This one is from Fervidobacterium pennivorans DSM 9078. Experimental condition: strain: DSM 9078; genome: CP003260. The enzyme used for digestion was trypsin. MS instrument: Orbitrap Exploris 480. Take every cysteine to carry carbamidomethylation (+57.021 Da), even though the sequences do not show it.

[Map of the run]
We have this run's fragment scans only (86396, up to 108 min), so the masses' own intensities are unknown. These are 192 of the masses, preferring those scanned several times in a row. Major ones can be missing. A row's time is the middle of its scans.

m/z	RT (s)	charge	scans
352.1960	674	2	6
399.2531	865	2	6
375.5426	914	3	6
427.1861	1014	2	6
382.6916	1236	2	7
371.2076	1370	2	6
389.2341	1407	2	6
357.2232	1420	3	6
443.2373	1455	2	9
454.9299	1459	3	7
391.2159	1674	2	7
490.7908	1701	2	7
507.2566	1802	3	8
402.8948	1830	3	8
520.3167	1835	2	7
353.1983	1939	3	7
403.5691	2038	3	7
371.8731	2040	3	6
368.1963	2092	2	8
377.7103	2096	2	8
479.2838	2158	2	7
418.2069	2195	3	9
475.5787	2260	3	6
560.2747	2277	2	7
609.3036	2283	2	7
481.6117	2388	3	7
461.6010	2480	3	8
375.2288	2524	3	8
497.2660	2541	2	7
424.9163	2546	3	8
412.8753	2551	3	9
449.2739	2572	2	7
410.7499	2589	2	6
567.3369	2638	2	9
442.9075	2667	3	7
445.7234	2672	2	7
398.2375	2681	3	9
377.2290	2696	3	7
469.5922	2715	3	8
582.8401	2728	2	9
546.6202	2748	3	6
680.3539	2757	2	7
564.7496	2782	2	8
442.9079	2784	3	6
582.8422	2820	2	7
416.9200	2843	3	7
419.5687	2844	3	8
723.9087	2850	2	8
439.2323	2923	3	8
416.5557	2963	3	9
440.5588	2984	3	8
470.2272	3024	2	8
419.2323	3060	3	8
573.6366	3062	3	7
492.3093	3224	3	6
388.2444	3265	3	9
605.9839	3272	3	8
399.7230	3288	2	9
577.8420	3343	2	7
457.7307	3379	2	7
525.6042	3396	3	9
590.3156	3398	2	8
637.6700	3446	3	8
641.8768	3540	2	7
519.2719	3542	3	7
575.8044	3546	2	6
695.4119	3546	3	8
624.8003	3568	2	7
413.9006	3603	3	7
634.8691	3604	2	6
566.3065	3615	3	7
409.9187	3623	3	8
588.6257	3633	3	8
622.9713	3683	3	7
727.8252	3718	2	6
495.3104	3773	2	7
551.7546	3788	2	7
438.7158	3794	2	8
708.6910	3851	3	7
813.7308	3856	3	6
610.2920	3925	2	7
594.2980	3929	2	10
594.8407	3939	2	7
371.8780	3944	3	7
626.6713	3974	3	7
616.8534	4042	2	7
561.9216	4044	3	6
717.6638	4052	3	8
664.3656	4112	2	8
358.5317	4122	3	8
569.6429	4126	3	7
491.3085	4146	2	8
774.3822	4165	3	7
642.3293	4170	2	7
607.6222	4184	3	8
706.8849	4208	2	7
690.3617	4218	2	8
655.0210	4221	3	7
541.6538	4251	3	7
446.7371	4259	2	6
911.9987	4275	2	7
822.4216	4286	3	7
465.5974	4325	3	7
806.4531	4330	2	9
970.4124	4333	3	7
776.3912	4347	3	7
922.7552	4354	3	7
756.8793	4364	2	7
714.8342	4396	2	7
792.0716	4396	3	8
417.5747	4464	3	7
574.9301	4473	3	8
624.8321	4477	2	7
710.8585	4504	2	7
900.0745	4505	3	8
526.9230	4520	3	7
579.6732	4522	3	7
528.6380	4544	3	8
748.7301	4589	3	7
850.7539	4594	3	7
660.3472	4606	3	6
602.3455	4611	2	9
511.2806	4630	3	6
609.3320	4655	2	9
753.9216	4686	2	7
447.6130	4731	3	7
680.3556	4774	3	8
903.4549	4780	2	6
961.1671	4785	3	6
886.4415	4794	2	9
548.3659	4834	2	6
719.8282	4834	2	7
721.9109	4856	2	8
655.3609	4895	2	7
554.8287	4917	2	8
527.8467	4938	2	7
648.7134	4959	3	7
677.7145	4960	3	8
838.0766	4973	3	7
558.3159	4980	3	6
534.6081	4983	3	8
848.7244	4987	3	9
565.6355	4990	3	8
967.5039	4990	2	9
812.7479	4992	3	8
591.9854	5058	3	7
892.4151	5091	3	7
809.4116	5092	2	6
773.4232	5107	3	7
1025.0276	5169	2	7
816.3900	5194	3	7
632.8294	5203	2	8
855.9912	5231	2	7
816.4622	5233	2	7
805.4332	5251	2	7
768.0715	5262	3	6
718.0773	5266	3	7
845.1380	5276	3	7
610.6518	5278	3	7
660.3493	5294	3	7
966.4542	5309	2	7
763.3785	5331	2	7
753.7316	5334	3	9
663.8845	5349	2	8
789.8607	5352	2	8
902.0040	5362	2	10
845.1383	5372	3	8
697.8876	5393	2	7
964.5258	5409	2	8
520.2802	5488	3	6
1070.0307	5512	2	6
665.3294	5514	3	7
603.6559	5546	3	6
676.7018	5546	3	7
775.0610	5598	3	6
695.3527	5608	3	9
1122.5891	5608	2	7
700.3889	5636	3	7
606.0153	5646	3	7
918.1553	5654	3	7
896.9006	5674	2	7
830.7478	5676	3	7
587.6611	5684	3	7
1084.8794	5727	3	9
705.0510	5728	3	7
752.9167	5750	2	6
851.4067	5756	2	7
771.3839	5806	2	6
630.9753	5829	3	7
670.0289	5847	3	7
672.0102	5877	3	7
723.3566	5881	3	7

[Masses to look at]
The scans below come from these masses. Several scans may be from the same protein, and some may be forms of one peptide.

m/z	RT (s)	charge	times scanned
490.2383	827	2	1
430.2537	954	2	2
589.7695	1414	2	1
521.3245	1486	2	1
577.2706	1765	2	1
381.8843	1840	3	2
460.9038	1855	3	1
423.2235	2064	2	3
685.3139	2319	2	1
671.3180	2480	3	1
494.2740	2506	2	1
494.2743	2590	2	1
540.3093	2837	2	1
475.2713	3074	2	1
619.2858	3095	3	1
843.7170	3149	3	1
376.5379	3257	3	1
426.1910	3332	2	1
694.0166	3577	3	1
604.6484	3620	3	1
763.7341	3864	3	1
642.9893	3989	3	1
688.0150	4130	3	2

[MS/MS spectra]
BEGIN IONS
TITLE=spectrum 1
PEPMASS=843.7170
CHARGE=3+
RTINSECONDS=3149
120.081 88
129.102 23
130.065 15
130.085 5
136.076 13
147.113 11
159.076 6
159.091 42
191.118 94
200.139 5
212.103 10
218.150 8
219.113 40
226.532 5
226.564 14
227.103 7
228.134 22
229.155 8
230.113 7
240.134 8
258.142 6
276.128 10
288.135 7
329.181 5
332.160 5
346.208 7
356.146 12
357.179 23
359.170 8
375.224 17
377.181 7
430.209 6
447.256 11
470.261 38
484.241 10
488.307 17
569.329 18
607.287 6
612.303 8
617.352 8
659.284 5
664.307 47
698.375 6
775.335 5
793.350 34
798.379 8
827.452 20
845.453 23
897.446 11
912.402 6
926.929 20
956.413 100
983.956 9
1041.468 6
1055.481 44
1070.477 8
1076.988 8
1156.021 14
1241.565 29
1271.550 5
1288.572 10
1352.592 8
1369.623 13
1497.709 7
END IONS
Suggested sequence: AFGTADNPEEKQWVYEGCTQAK (confident)
Source protein: Tryptophan--tRNA ligase (Ferpe_1523, H9UDJ8)
Matched peaks: y1 = 147.113, y2 = 218.150, y3 = 346.208, y4 = 447.256, y5 = 607.287, y6 = 664.307, y7 = 793.350, y8 = 956.413, y9 = 1055.481, y10 = 1241.565, y11 = 1369.623, y12 = 1497.709, y15 2+ = 926.929, y16 2+ = 983.956, y17 2+ = 1041.468, y18 2+ = 1076.988, y20 2+ = 1156.021, b2 = 219.113, b4 = 377.181, b12 = 1288.572, y1-H2O = 129.102, y1-NH3 = 130.085, y2-H2O = 200.139, y3-NH3 = 329.181, y7-H2O = 775.335, y11-NH3 = 1352.592, b4-H2O = 359.170, b5-H2O = 430.209, b7-H2O = 659.284, b12-NH3 = 1271.550, a2 = 191.118, int(GT) = 159.076, int(NP) = 212.103, int(PE) = 227.103, int(TQ) = 230.113, int(PEE) = 356.146, int(PEEK) = 484.241, int(PEEKQW) = 798.379, imm. F = 120.081, imm. Y = 136.076, imm. W = 159.091

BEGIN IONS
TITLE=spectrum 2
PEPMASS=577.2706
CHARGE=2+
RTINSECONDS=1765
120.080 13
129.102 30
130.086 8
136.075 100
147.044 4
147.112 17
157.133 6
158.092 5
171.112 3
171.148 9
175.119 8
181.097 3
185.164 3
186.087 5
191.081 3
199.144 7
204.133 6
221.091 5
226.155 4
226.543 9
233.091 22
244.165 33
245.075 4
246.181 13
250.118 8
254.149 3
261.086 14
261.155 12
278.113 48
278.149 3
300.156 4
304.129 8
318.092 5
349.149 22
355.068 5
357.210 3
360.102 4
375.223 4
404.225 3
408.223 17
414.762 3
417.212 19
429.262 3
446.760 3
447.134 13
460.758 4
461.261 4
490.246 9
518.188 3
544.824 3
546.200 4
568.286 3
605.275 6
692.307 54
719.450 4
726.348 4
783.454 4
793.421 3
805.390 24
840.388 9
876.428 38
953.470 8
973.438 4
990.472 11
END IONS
Suggested sequence: YNAISDDEVK (confident)
Source protein: Tryptophan--tRNA ligase (Ferpe_1523, H9UDJ8)
Matched peaks: y1 = 147.112, y2 = 246.181, y3 = 375.223, y4 = 490.246, y5 = 605.275, y6 = 692.307, y7 = 805.390, y8 = 876.428, y9 = 990.472, b2 = 278.113, b3 = 349.149, y1-H2O = 129.102, y1-NH3 = 130.086, y3-H2O = 357.210, y9-NH3 = 973.438, b2-NH3 = 261.086, a2 = 250.118, int(NA-CO) = 158.092, int(NA) = 186.087, int(DE) = 245.075, int(SDD) = 318.092, int(DDE) = 360.102, int(SDDE) = 447.134, imm. Y = 136.075

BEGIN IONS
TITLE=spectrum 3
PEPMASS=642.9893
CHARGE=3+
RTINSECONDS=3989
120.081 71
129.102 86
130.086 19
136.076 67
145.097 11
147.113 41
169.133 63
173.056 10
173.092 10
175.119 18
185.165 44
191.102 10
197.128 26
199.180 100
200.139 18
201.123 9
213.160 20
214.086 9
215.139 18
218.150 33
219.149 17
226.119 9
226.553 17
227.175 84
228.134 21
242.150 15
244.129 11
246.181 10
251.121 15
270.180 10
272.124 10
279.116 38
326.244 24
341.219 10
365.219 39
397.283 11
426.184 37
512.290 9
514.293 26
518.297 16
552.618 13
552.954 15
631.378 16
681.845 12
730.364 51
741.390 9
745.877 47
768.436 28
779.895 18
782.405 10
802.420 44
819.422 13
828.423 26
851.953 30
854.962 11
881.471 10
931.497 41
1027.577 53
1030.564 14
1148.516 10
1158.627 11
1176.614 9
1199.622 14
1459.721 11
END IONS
Suggested sequence: DGVPVGEDQVYHIELTR (confident)
Source protein: Tryptophan--tRNA ligase (Ferpe_1523, H9UDJ8)
Matched peaks: y1 = 175.119, y4 = 518.297, y5 = 631.378, y6 = 768.436, y7 = 931.497, y8 = 1030.564, y9 = 1158.627, y12 = 1459.721, y12 2+ = 730.364, y13 2+ = 779.895, y14 2+ = 828.423, y14 3+ = 552.618, b2 = 173.056, b3 = 272.124, y14-H2O 2+ = 819.422, a3 = 244.129, imm. Y = 136.076, y14 3+ 13C = 552.954

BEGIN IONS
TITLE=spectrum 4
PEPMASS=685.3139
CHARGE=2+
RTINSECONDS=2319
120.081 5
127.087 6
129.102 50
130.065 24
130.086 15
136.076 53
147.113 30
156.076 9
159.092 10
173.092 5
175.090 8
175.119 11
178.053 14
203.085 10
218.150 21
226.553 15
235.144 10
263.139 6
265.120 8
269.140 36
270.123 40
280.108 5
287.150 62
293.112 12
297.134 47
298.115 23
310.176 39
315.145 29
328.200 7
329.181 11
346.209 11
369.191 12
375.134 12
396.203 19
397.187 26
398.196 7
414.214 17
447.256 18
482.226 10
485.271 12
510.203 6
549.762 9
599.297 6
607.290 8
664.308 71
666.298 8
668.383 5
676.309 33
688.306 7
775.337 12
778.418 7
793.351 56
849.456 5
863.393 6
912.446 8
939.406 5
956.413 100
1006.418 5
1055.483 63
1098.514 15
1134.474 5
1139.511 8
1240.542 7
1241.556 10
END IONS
Compared with scan 1, this peptide measures about 1159.52 Da lighter. The peaks in common include scan 1's y3, y4, y5, y6, y7, y8, y9 and y10.
Suggested sequence: QWVYEGCTQAK (confident)
Source protein: Tryptophan--tRNA ligase (Ferpe_1523, H9UDJ8)
Matched peaks: y1 = 147.113, y2 = 218.150, y3 = 346.209, y4 = 447.256, y5 = 607.290, y6 = 664.308, y7 = 793.351, y8 = 956.413, y9 = 1055.483, y10 = 1241.556, b2 = 315.145, b3 = 414.214, y1-H2O = 129.102, y1-NH3 = 130.086, y3-H2O = 328.200, y3-NH3 = 329.181, y7-H2O = 775.337, b2-H2O = 297.134, b2-NH3 = 298.115, b3-H2O = 396.203, b5-H2O = 688.306, b8-H2O = 1006.418, b9-H2O = 1134.474, a2 = 287.150, precursor-H2O 2+ = 676.309, int(VY-CO) = 235.144, int(VY) = 263.139, int(YE-CO) = 265.120, int(YE) = 293.112, imm. Y = 136.076, imm. W = 159.092

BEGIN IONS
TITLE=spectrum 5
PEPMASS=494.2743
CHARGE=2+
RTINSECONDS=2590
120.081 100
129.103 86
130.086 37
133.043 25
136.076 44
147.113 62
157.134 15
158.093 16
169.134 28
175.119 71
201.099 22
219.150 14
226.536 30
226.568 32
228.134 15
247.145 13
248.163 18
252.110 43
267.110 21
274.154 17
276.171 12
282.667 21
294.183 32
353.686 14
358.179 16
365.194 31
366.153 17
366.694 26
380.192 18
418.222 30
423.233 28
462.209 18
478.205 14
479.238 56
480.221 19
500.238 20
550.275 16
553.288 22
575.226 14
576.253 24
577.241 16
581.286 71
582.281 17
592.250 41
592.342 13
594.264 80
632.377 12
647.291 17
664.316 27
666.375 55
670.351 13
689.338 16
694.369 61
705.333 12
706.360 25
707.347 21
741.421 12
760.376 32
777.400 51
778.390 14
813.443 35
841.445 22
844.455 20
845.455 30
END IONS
Suggested sequence: RFNYIFK (possible)
Source protein: Tryptophan--tRNA ligase (Ferpe_1523, H9UDJ8), if the peptide is right
Matched peaks: y1 = 147.113, y2 = 294.183, b3 = 418.222, b4 = 581.286, b5 = 694.369, b6 = 841.445, y1-H2O = 129.103, y1-NH3 = 130.086, y2-H2O = 276.171, a4 = 553.288, a5 = 666.375, a6 = 813.443, imm. F = 120.081, imm. Y = 136.076

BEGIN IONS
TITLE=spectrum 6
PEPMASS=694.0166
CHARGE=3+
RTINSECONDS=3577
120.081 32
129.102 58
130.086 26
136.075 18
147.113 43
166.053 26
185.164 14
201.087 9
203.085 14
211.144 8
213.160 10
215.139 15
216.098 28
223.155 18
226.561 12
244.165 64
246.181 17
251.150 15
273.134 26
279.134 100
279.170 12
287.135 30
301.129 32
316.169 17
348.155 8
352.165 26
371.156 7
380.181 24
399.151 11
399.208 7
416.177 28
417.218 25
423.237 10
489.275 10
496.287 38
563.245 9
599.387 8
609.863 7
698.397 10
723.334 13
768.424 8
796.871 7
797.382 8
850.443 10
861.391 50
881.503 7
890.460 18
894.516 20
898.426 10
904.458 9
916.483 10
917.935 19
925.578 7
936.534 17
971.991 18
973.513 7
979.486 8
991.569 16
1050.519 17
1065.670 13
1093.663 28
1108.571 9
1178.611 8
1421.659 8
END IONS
Suggested sequence: HYEDTSELRVNTFELVK (confident)
Source protein: Tryptophan--tRNA ligase (Ferpe_1523, H9UDJ8)
Matched peaks: y1 = 147.113, y2 = 246.181, y10 2+ = 609.863, y13 2+ = 768.424, y15 2+ = 890.460, y16 2+ = 971.991, b2 = 301.129, b12 2+ = 723.334, b13 2+ = 796.871, b14 2+ = 861.391, b15 2+ = 917.935, y1-H2O = 129.102, y1-NH3 = 130.086, a2 = 273.134, imm. F = 120.081, imm. Y = 136.075

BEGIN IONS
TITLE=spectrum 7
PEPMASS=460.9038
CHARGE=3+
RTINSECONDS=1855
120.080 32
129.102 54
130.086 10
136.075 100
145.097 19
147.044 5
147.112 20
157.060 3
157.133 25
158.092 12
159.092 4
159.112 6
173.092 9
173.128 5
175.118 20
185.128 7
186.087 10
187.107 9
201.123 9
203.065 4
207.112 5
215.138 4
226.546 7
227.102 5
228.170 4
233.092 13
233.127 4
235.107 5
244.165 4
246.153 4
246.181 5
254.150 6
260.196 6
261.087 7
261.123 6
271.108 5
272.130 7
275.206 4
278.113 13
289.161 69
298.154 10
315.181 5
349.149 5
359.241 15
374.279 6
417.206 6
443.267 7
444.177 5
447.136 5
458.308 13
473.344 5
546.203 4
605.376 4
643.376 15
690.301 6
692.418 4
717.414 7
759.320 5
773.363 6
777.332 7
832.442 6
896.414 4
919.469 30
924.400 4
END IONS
Relative to scan 2, this peptide measures about 227.16 Da heavier. The peaks in common include that scan's b2, b3, y1 and y2. Shifted by that mass: scan 2's y4 to 717.414 (y6 here), y5 to 832.442 (y7 here), y6 to 919.469 (y8 here).
Suggested sequence: YNAISDDEVKVK (confident)
Source protein: Tryptophan--tRNA ligase (Ferpe_1523, H9UDJ8)
Matched peaks: y1 = 147.112, y2 = 246.181, y3 = 374.279, y4 = 473.344, y6 = 717.414, y7 = 832.442, y8 = 919.469, b2 = 278.113, b3 = 349.149, y1-H2O = 129.102, y1-NH3 = 130.086, y2-H2O = 228.170, b2-NH3 = 261.087, int(SDDE) = 447.136, imm. Y = 136.075

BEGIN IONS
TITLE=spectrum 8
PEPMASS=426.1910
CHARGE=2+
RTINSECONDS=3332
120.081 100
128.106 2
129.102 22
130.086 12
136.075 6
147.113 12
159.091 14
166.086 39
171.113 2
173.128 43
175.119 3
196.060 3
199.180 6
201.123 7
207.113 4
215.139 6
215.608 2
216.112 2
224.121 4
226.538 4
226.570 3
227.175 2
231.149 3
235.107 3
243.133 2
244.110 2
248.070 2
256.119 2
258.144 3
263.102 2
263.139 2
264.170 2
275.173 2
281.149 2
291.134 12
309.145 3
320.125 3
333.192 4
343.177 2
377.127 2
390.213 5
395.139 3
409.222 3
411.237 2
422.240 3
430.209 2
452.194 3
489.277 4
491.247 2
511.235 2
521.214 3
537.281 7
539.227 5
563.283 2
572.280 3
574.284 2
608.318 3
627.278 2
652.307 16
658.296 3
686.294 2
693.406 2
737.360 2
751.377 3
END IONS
Suggested sequence: IGCVDCK (likely)
Source protein: Tryptophan--tRNA ligase (Ferpe_1523, H9UDJ8), if the peptide is right
Matched peaks: y1 = 147.113, b2 = 171.113, b4 = 430.209, y1-H2O = 129.102, y1-NH3 = 130.086

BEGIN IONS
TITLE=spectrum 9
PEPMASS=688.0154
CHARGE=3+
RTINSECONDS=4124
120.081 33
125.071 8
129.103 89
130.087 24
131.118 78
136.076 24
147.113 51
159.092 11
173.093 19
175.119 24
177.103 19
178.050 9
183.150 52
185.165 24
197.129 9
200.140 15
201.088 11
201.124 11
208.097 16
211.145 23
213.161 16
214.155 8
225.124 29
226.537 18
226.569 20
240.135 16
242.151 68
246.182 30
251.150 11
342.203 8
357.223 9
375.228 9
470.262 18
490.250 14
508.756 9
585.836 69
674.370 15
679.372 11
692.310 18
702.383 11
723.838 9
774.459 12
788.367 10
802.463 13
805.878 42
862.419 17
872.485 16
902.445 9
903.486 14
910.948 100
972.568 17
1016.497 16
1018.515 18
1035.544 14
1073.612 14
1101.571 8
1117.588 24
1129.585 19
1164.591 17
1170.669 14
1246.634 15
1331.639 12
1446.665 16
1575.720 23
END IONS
Against scan 2, the neutral mass is about 908.50 Da heavier. Recurring here: that scan's y1, y2, y3, y4 and y6.
Suggested sequence: LQPIWDRYNAISDDEVK (confident)
Source protein: Tryptophan--tRNA ligase (Ferpe_1523, H9UDJ8)
Matched peaks: y1 = 147.113, y2 = 246.182, y3 = 375.228, y4 = 490.250, y6 = 692.310, y13 2+ = 805.878, y14 2+ = 862.419, y15 2+ = 910.948, b2 = 242.151, y1-H2O = 129.103, y1-NH3 = 130.087, y7-NH3 = 788.367, b2-NH3 = 225.124, a2 = 214.155, imm. Y = 136.076, imm. W = 159.092

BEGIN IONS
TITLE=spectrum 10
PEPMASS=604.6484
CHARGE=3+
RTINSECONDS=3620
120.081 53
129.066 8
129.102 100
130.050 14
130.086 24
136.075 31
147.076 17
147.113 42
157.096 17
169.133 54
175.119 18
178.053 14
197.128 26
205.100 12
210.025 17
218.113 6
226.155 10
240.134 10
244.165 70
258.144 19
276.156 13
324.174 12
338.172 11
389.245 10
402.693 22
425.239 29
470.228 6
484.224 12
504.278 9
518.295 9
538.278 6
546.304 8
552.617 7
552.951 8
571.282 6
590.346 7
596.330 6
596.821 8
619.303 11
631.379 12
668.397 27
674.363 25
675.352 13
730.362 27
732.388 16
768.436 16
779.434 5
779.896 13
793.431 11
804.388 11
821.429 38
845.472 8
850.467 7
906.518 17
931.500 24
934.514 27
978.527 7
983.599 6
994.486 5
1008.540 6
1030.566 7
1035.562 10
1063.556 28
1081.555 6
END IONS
Relative to scan 3, this peptide measures about 115.02 Da lighter. Recurring here: that scan's y4, y5, y6, y7, y8, y12 2+, y13 2+ and y14 3+. Moved by the same mass: that scan's b3 to 157.096 (b2 here).
Suggested sequence: GVPVGEDQVYHIELTR (confident)
Source protein: Tryptophan--tRNA ligase (Ferpe_1523, H9UDJ8)
Matched peaks: y1 = 175.119, y4 = 518.295, y5 = 631.379, y6 = 768.436, y7 = 931.500, y8 = 1030.566, y12 2+ = 730.362, y13 2+ = 779.896, y14 3+ = 552.617, b2 = 157.096, a2 = 129.102, a3 = 226.155, imm. Y = 136.075, y14 3+ 13C = 552.951

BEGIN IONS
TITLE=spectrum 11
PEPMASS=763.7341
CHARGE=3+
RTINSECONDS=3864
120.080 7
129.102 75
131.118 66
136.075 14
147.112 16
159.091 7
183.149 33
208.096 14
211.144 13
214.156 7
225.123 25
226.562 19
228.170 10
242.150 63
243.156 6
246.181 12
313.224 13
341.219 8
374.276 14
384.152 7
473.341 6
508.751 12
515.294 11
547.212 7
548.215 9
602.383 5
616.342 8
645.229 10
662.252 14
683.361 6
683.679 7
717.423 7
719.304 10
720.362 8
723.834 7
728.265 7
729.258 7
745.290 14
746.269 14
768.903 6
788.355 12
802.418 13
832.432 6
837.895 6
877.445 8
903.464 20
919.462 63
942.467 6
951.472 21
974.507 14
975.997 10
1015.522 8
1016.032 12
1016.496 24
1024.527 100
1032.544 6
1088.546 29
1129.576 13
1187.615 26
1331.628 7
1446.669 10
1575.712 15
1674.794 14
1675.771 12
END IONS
Relative to scan 9, the neutral mass is about 227.16 Da heavier. Recurring here: that scan's b2, y1 and y2. Shifted by that mass, divided by the ion's charge: scan 9's y3 to 602.383 (y5 here), y6 to 919.462 (y8 here), y14 2+ to 975.997 (y16 2+ here), y15 2+ to 1024.527 (y17 2+ here).
Suggested sequence: LQPIWDRYNAISDDEVKVK (confident)
Source protein: Tryptophan--tRNA ligase (Ferpe_1523, H9UDJ8)
Matched peaks: y1 = 147.112, y2 = 246.181, y3 = 374.276, y4 = 473.341, y5 = 602.383, y6 = 717.423, y7 = 832.432, y8 = 919.462, y9 = 1032.544, y13 2+ = 768.903, y16 2+ = 975.997, y17 2+ = 1024.527, y18 2+ = 1088.546, b2 = 242.150, y1-H2O = 129.102, y2-H2O = 228.170, y9-NH3 = 1015.522, b2-NH3 = 225.123, b12-H2O 2+ = 720.362, a2 = 214.156, int(PI-CO) = 183.149, int(PI) = 211.144, imm. Y = 136.075, imm. W = 159.091

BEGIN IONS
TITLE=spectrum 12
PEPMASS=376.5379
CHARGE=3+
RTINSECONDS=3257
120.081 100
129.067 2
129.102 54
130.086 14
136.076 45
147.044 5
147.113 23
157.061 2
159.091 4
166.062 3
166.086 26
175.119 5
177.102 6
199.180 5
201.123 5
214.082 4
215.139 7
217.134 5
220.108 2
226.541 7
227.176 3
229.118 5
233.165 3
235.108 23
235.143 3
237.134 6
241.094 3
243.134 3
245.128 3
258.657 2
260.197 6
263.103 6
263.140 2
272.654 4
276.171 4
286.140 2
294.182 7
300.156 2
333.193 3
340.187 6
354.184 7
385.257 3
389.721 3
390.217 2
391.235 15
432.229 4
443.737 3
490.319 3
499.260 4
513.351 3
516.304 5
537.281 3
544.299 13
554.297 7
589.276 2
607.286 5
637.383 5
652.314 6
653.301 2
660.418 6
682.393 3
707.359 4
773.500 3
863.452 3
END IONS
Suggested sequence: VHIGHYVGVF (probable)
Source protein: Tryptophan--tRNA ligase (Ferpe_1523, H9UDJ8)
Matched peaks: y1 = 166.086, b2 = 237.134, b5 = 544.299, b5 2+ = 272.654, b6 = 707.359, b6 2+ = 354.184, b8 = 863.452, b8 2+ = 432.229, a5 = 516.304, imm. F = 120.081, imm. Y = 136.076

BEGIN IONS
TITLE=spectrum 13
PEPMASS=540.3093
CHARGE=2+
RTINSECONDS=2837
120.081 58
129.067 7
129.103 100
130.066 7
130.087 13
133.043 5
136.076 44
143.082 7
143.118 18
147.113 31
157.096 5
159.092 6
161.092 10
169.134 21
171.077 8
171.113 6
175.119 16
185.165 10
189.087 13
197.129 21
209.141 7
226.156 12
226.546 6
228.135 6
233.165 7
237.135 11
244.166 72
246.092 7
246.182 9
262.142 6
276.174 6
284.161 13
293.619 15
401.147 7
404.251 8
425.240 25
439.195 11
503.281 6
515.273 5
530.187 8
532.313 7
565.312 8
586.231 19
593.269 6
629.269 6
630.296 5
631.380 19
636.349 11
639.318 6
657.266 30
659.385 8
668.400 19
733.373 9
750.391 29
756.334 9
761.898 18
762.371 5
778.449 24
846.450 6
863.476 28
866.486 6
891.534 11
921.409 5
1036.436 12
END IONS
Suggested sequence: STLFVQSAVK (confident)
Source protein: Tryptophan--tRNA ligase (Ferpe_1523, H9UDJ8)
Matched peaks: y1 = 147.113, y2 = 246.182, y4 = 404.251, y5 = 532.313, y6 = 631.380, y7 = 778.449, y8 = 891.534, b2 = 189.087, y1-H2O = 129.103, y1-NH3 = 130.087, b2-H2O = 171.077, b3-H2O = 284.161, a2 = 161.092, imm. F = 120.081
Likely also present: HVSDM[Oxidation]AVLNANYLR (3+), giving y1 = 175.119, b2 = 237.135, b4 = 439.195, y4 = 565.312, b5 = 586.231, y5 = 636.349, b6 = 657.266, y6 = 750.391, b7 = 756.334, y7 = 863.476

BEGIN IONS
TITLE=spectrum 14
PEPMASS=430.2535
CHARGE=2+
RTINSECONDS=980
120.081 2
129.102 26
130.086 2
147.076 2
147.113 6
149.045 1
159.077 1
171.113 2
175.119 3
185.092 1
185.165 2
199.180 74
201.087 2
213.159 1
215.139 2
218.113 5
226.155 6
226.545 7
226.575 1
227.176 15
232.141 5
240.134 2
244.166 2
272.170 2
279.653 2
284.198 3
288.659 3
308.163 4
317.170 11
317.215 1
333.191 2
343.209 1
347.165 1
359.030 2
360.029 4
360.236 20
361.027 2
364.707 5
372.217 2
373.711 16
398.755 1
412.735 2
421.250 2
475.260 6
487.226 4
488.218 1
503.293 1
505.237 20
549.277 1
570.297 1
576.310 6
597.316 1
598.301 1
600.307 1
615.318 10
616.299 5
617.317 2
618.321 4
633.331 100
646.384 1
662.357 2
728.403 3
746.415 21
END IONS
Suggested sequence: LLGTDGRK (probable)
Source protein: Tryptophan--tRNA ligase (Ferpe_1523, H9UDJ8)
Matched peaks: y1 = 147.113, y3 = 360.236, y4 = 475.260, y5 = 576.310, y5 2+ = 288.659, y6 = 633.331, y6 2+ = 317.170, y7 = 746.415, y7 2+ = 373.711, b2 = 227.176, b3 = 284.198, y1-H2O = 129.102, y1-NH3 = 130.086, y3-NH3 = 343.209, y5-H2O 2+ = 279.653, y6-H2O = 615.318, y6-NH3 = 616.299, y6-H2O 2+ = 308.163, y7-H2O = 728.403, y7-H2O 2+ = 364.707, a2 = 199.180, precursor-H2O 2+ = 421.250, int(GT) = 159.077, int(LG) = 171.113

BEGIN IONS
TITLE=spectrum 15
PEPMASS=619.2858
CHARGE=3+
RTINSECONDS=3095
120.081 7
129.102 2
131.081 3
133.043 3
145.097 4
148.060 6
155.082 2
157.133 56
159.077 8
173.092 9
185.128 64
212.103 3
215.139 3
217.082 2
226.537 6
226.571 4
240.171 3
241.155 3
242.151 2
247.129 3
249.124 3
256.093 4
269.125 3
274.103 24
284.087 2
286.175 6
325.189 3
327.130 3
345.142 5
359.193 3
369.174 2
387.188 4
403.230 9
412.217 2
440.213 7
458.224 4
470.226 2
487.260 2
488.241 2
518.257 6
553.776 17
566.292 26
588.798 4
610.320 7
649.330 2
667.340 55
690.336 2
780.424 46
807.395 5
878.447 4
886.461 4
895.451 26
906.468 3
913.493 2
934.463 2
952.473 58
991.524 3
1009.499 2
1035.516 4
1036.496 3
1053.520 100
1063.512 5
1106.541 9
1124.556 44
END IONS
Suggested sequence: TDPGNPEVCPVWGYHK (possible)
Source protein: Tryptophan--tRNA ligase (Ferpe_1523, H9UDJ8), if the peptide is right
Matched peaks: y5 = 690.336, y7 = 886.461, b2 = 217.082, y1-H2O = 129.102, imm. C(cam) = 133.043

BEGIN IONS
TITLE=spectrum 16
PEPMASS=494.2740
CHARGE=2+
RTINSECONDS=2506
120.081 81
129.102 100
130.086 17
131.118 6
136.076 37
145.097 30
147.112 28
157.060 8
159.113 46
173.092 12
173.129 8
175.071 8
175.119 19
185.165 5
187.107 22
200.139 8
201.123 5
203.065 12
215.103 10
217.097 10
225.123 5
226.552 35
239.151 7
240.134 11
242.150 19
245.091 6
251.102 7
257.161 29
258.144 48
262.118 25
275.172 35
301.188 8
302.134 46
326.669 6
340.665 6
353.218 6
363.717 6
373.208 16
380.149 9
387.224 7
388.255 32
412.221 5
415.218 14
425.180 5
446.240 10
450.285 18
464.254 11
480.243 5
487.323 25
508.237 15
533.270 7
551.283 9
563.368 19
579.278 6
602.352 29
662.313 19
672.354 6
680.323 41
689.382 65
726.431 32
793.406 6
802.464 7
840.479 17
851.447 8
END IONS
Suggested sequence: FNYIFKR (confident)
Source protein: Tryptophan--tRNA ligase (Ferpe_1523, H9UDJ8)
Matched peaks: y1 = 175.119, y3 = 450.285, y4 = 563.368, y5 = 726.431, y5 2+ = 363.717, y6 = 840.479, b2 = 262.118, b3 = 425.180, y6-NH3 2+ = 412.221, b2-NH3 = 245.091, imm. F = 120.081, imm. Y = 136.076
Likely also present: TAKYSEISDVIQK (3+), giving y1 = 147.112, b2 = 173.092, y2 = 275.172, b3 = 301.188, y3 = 388.255, b4 = 464.254, y4 = 487.323, b5 = 551.283, y5 = 602.352, b6 = 680.323, y6 = 689.382, b7 = 793.406, y7 = 802.464

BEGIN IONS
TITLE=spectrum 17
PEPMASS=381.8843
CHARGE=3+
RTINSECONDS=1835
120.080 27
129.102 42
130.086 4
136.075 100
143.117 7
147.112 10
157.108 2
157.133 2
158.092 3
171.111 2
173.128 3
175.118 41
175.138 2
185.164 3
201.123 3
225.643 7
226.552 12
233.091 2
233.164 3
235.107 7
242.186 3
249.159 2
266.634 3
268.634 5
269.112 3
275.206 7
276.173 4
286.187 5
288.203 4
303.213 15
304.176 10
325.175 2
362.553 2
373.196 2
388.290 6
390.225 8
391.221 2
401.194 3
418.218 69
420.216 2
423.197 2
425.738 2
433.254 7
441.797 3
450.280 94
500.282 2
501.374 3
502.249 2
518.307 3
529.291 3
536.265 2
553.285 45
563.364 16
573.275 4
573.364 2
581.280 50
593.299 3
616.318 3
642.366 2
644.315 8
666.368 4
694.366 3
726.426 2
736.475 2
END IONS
Against scan 16, the neutral mass is about 156.10 Da heavier. Recurring here: that scan's y1, y3, y4 and y5. Shifted by that mass: that scan's b2 to 418.218 (b3 here), b3 to 581.280 (b4 here).
Suggested sequence: RFNYIFKR (confident)
Source protein: Tryptophan--tRNA ligase (Ferpe_1523, H9UDJ8)
Matched peaks: y1 = 175.118, y2 = 303.213, y3 = 450.280, y3 2+ = 225.643, y4 = 563.364, y5 = 726.426, b2 = 304.176, b3 = 418.218, b4 = 581.280, b5 = 694.366, y1-H2O = 157.108, y1-NH3 = 158.092, y2-NH3 = 286.187, y3-NH3 = 433.254, b3-NH3 = 401.194, a3 = 390.225, a4 = 553.285, a5 = 666.368, imm. F = 120.080, imm. Y = 136.075

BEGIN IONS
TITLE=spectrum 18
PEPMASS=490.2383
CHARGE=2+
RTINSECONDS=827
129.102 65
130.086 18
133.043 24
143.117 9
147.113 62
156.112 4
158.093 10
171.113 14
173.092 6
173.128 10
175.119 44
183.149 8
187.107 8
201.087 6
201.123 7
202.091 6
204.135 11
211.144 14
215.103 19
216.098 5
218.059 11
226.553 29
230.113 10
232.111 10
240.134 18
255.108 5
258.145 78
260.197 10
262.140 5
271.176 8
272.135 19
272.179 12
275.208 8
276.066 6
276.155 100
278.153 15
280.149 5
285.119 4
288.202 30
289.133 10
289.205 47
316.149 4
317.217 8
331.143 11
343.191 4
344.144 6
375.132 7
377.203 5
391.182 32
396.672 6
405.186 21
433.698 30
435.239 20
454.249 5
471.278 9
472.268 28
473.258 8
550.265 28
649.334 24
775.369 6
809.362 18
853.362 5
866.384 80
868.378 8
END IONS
Suggested sequence: IGCVDCKK (confident)
Source protein: Tryptophan--tRNA ligase (Ferpe_1523, H9UDJ8)
Matched peaks: y1 = 147.113, y2 = 275.208, y3 = 435.239, y4 = 550.265, y5 = 649.334, y6 = 809.362, y6 2+ = 405.186, y7 = 866.384, y7 2+ = 433.698, b2 = 171.113, b3 = 331.143, y1-H2O = 129.102, y1-NH3 = 130.086, y6-NH3 2+ = 396.672, a2 = 143.117, int(CVD) = 375.132, imm. C(cam) = 133.043

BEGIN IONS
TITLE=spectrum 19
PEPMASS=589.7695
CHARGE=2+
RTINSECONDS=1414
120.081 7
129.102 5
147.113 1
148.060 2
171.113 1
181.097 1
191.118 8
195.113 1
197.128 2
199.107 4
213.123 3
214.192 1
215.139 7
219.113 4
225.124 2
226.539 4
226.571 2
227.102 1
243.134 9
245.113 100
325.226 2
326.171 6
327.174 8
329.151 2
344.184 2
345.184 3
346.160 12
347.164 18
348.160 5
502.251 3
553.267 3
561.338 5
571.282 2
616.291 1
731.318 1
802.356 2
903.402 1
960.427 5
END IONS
Suggested sequence: AFGTADNPEEK (probable)
Source protein: Tryptophan--tRNA ligase (Ferpe_1523, H9UDJ8)
Matched peaks: y1 = 147.113, y4 = 502.251, y5 = 616.291, y6 = 731.318, y7 = 802.356, y9 = 960.427, b2 = 219.113, y1-H2O = 129.102, a2 = 191.118, imm. F = 120.081

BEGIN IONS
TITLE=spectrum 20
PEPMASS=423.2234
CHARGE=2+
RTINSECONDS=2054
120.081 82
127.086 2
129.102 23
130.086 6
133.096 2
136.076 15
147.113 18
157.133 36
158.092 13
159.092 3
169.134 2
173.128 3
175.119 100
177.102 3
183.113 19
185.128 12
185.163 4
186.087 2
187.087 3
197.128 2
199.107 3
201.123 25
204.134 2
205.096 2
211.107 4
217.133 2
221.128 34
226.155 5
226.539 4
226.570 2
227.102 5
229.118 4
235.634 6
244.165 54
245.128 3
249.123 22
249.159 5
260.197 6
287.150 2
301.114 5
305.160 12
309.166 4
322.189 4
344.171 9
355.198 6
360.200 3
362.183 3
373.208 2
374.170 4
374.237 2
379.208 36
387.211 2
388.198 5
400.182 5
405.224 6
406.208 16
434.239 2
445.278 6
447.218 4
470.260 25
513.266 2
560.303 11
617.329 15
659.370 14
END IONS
Suggested sequence: EVFPEPK (confident)
Source protein: Tryptophan--tRNA ligase (Ferpe_1523, H9UDJ8)
Matched peaks: y1 = 147.113, y2 = 244.165, y3 = 373.208, y4 = 470.260, y4 2+ = 235.634, y5 = 617.329, y5 2+ = 309.166, b2 = 229.118, y1-H2O = 129.102, y1-NH3 = 130.086, y2-H2O = 226.155, y3-H2O = 355.198, b2-H2O = 211.107, a2 = 201.123, int(FPE) = 374.170, imm. F = 120.081

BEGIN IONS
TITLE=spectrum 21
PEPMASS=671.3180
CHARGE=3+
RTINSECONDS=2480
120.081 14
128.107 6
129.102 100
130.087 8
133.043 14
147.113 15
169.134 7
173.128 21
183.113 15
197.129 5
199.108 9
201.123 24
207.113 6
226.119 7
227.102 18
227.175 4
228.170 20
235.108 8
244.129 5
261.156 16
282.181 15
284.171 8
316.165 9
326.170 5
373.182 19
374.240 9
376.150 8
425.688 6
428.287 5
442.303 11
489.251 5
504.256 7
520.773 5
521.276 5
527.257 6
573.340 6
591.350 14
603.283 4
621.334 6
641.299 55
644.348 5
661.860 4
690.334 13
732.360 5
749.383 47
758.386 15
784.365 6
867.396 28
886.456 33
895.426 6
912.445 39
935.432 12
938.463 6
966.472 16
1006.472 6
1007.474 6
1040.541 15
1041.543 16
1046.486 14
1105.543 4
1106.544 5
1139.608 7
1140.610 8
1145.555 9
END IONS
Suggested sequence: RTDPGNPEVCPVWGYHK (confident)
Source protein: Tryptophan--tRNA ligase (Ferpe_1523, H9UDJ8)
Matched peaks: y1 = 147.113, y2 = 284.171, y4 = 504.256, y5 = 690.334, y7 = 886.456, y8 = 1046.486, y9 = 1145.555, b3 = 373.182, b5 = 527.257, b6 = 641.299, b8 = 867.396, y1-H2O = 129.102, y1-NH3 = 130.087, b8-NH3 2+ = 425.688, precursor 2+ = 1006.472, int(PEV) = 326.170, imm. C(cam) = 133.043

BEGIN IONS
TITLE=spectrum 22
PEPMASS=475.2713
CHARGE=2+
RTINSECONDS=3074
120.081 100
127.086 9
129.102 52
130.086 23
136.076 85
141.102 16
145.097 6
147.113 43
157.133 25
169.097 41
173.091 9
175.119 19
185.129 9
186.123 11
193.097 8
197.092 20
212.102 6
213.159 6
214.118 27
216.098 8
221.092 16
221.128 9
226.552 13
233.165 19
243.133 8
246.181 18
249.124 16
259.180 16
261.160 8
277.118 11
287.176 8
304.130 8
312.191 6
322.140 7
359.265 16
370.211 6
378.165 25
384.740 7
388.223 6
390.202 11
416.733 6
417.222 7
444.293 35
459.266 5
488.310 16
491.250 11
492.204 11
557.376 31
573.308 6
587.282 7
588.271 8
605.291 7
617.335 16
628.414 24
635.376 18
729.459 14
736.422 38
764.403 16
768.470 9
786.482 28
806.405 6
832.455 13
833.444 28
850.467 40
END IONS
Suggested sequence: VNTFELVK (confident)
Source protein: Tryptophan--tRNA ligase (Ferpe_1523, H9UDJ8)
Matched peaks: y1 = 147.113, y2 = 246.181, y3 = 359.265, y4 = 488.310, y5 = 635.376, y6 = 736.422, y7 = 850.467, b2 = 214.118, y1-H2O = 129.102, y1-NH3 = 130.086, y7-H2O = 832.455, y7-NH3 = 833.444, y7-H2O 2+ = 416.733, y7-NH3 2+ = 417.222, b2-NH3 = 197.092, a2 = 186.123, int(TFE) = 378.165, int(FEL) = 390.202, int(TFEL) = 491.250, imm. F = 120.081

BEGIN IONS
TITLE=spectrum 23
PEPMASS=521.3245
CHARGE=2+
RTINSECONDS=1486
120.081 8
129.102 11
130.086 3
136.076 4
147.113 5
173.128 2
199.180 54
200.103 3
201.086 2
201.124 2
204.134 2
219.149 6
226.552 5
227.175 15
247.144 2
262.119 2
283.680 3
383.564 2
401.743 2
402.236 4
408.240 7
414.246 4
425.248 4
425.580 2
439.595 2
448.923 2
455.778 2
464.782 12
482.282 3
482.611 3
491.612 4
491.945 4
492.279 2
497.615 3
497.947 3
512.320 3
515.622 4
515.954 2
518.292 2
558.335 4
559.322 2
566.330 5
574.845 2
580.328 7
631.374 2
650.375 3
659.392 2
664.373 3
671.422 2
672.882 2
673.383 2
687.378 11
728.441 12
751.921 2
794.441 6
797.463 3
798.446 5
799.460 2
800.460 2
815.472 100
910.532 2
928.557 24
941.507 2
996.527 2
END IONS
Suggested sequence: ILSGIRPTGK (confident)
Source protein: Tryptophan--tRNA ligase (Ferpe_1523, H9UDJ8)
Matched peaks: y1 = 147.113, y2 = 204.134, y4 = 402.236, y5 = 558.335, y6 = 671.422, y7 = 728.441, y8 = 815.472, y8 2+ = 408.240, y9 = 928.557, y9 2+ = 464.782, b2 = 227.175, y1-H2O = 129.102, y1-NH3 = 130.086, y8-H2O = 797.463, y8-NH3 = 798.446, y9-H2O 2+ = 455.778, a2 = 199.180, precursor-H2O 2+ = 512.320, int(LS-CO) = 173.128, int(LS) = 201.124, int(SGIR) = 414.246
Likely also present: VFYINKEK (2+), giving b2 = 247.144, y4 = 518.292, y5 = 631.374, y6 = 794.441, y7 = 941.507

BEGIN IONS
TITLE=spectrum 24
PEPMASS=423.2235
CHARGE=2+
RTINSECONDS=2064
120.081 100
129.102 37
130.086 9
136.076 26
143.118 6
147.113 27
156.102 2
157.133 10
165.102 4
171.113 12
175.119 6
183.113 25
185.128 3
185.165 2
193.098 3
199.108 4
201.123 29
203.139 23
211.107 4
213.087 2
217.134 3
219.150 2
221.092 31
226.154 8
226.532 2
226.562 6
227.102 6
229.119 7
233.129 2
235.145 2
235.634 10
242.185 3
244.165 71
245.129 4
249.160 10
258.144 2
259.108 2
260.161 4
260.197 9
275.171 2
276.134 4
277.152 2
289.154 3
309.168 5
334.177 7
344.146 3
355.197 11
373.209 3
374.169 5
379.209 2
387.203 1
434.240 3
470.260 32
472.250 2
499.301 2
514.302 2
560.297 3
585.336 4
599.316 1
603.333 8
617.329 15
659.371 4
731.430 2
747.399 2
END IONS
Same precursor as scan 20 and at about the same time. The peaks in common include scan 20's b2, y1, y2, y3, y4, y4 2+, y5 and y5 2+.
Suggested sequence: EVFPEPK (confident)
Source protein: Tryptophan--tRNA ligase (Ferpe_1523, H9UDJ8)
Matched peaks: y1 = 147.113, y2 = 244.165, y3 = 373.209, y4 = 470.260, y4 2+ = 235.634, y5 = 617.329, y5 2+ = 309.168, b2 = 229.119, y1-H2O = 129.102, y1-NH3 = 130.086, y2-H2O = 226.154, y3-H2O = 355.197, y5-H2O = 599.316, b2-H2O = 211.107, a2 = 201.123, int(PE-CO) = 199.108, int(FP-CO) = 217.134, int(PE) = 227.102, int(FP) = 245.129, int(FPE) = 374.169, imm. F = 120.081

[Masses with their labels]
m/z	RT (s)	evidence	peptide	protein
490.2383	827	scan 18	IGCVDCKK	Tryptophan--tRNA ligase (H9UDJ8)
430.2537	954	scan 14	LLGTDGRK	Tryptophan--tRNA ligase (H9UDJ8)
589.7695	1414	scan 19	AFGTADNPEEK	Tryptophan--tRNA ligase (H9UDJ8)
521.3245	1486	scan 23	ILSGIRPTGK	Tryptophan--tRNA ligase (H9UDJ8)
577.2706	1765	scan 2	YNAISDDEVK	Tryptophan--tRNA ligase (H9UDJ8)
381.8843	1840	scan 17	RFNYIFKR	Tryptophan--tRNA ligase (H9UDJ8)
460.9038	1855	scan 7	YNAISDDEVKVK	Tryptophan--tRNA ligase (H9UDJ8)
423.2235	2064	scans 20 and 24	EVFPEPK	Tryptophan--tRNA ligase (H9UDJ8)
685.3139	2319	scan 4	QWVYEGCTQAK	Tryptophan--tRNA ligase (H9UDJ8)
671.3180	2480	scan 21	RTDPGNPEVCPVWGYHK	Tryptophan--tRNA ligase (H9UDJ8)
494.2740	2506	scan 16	FNYIFKR	Tryptophan--tRNA ligase (H9UDJ8)
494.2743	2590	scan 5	RFNYIFK (uncertain)	Tryptophan--tRNA ligase (H9UDJ8), if the peptide is right
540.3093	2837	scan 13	STLFVQSAVK	Tryptophan--tRNA ligase (H9UDJ8)
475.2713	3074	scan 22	VNTFELVK	Tryptophan--tRNA ligase (H9UDJ8)
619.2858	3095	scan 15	TDPGNPEVCPVWGYHK (uncertain)	Tryptophan--tRNA ligase (H9UDJ8), if the peptide is right
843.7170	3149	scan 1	AFGTADNPEEKQWVYEGCTQAK	Tryptophan--tRNA ligase (H9UDJ8)
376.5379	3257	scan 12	VHIGHYVGVF	Tryptophan--tRNA ligase (H9UDJ8)
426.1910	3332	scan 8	IGCVDCK (uncertain)	Tryptophan--tRNA ligase (H9UDJ8), if the peptide is right
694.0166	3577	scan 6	HYEDTSELRVNTFELVK	Tryptophan--tRNA ligase (H9UDJ8)
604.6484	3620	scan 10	GVPVGEDQVYHIELTR	Tryptophan--tRNA ligase (H9UDJ8)
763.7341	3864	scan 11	LQPIWDRYNAISDDEVKVK	Tryptophan--tRNA ligase (H9UDJ8)
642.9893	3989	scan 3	DGVPVGEDQVYHIELTR	Tryptophan--tRNA ligase (H9UDJ8)
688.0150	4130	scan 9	LQPIWDRYNAISDDEVK	Tryptophan--tRNA ligase (H9UDJ8)

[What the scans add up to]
- Scans 1, 2, 3, 4, 6, 7, 9, 10, 11, 12, 13, 14, 16, 17, 18, 19, 20, 21, 22, 23 and 24: 20 peptides of Tryptophan--tRNA ligase (Ferpe_1523, H9UDJ8). These scans cover residues 3-22, 48-64, 74-83, 141-157, 162-176, 185-192, 226-272 and 282-300 of its 327 residues. Scans 5, 8 and 15 may belong here too.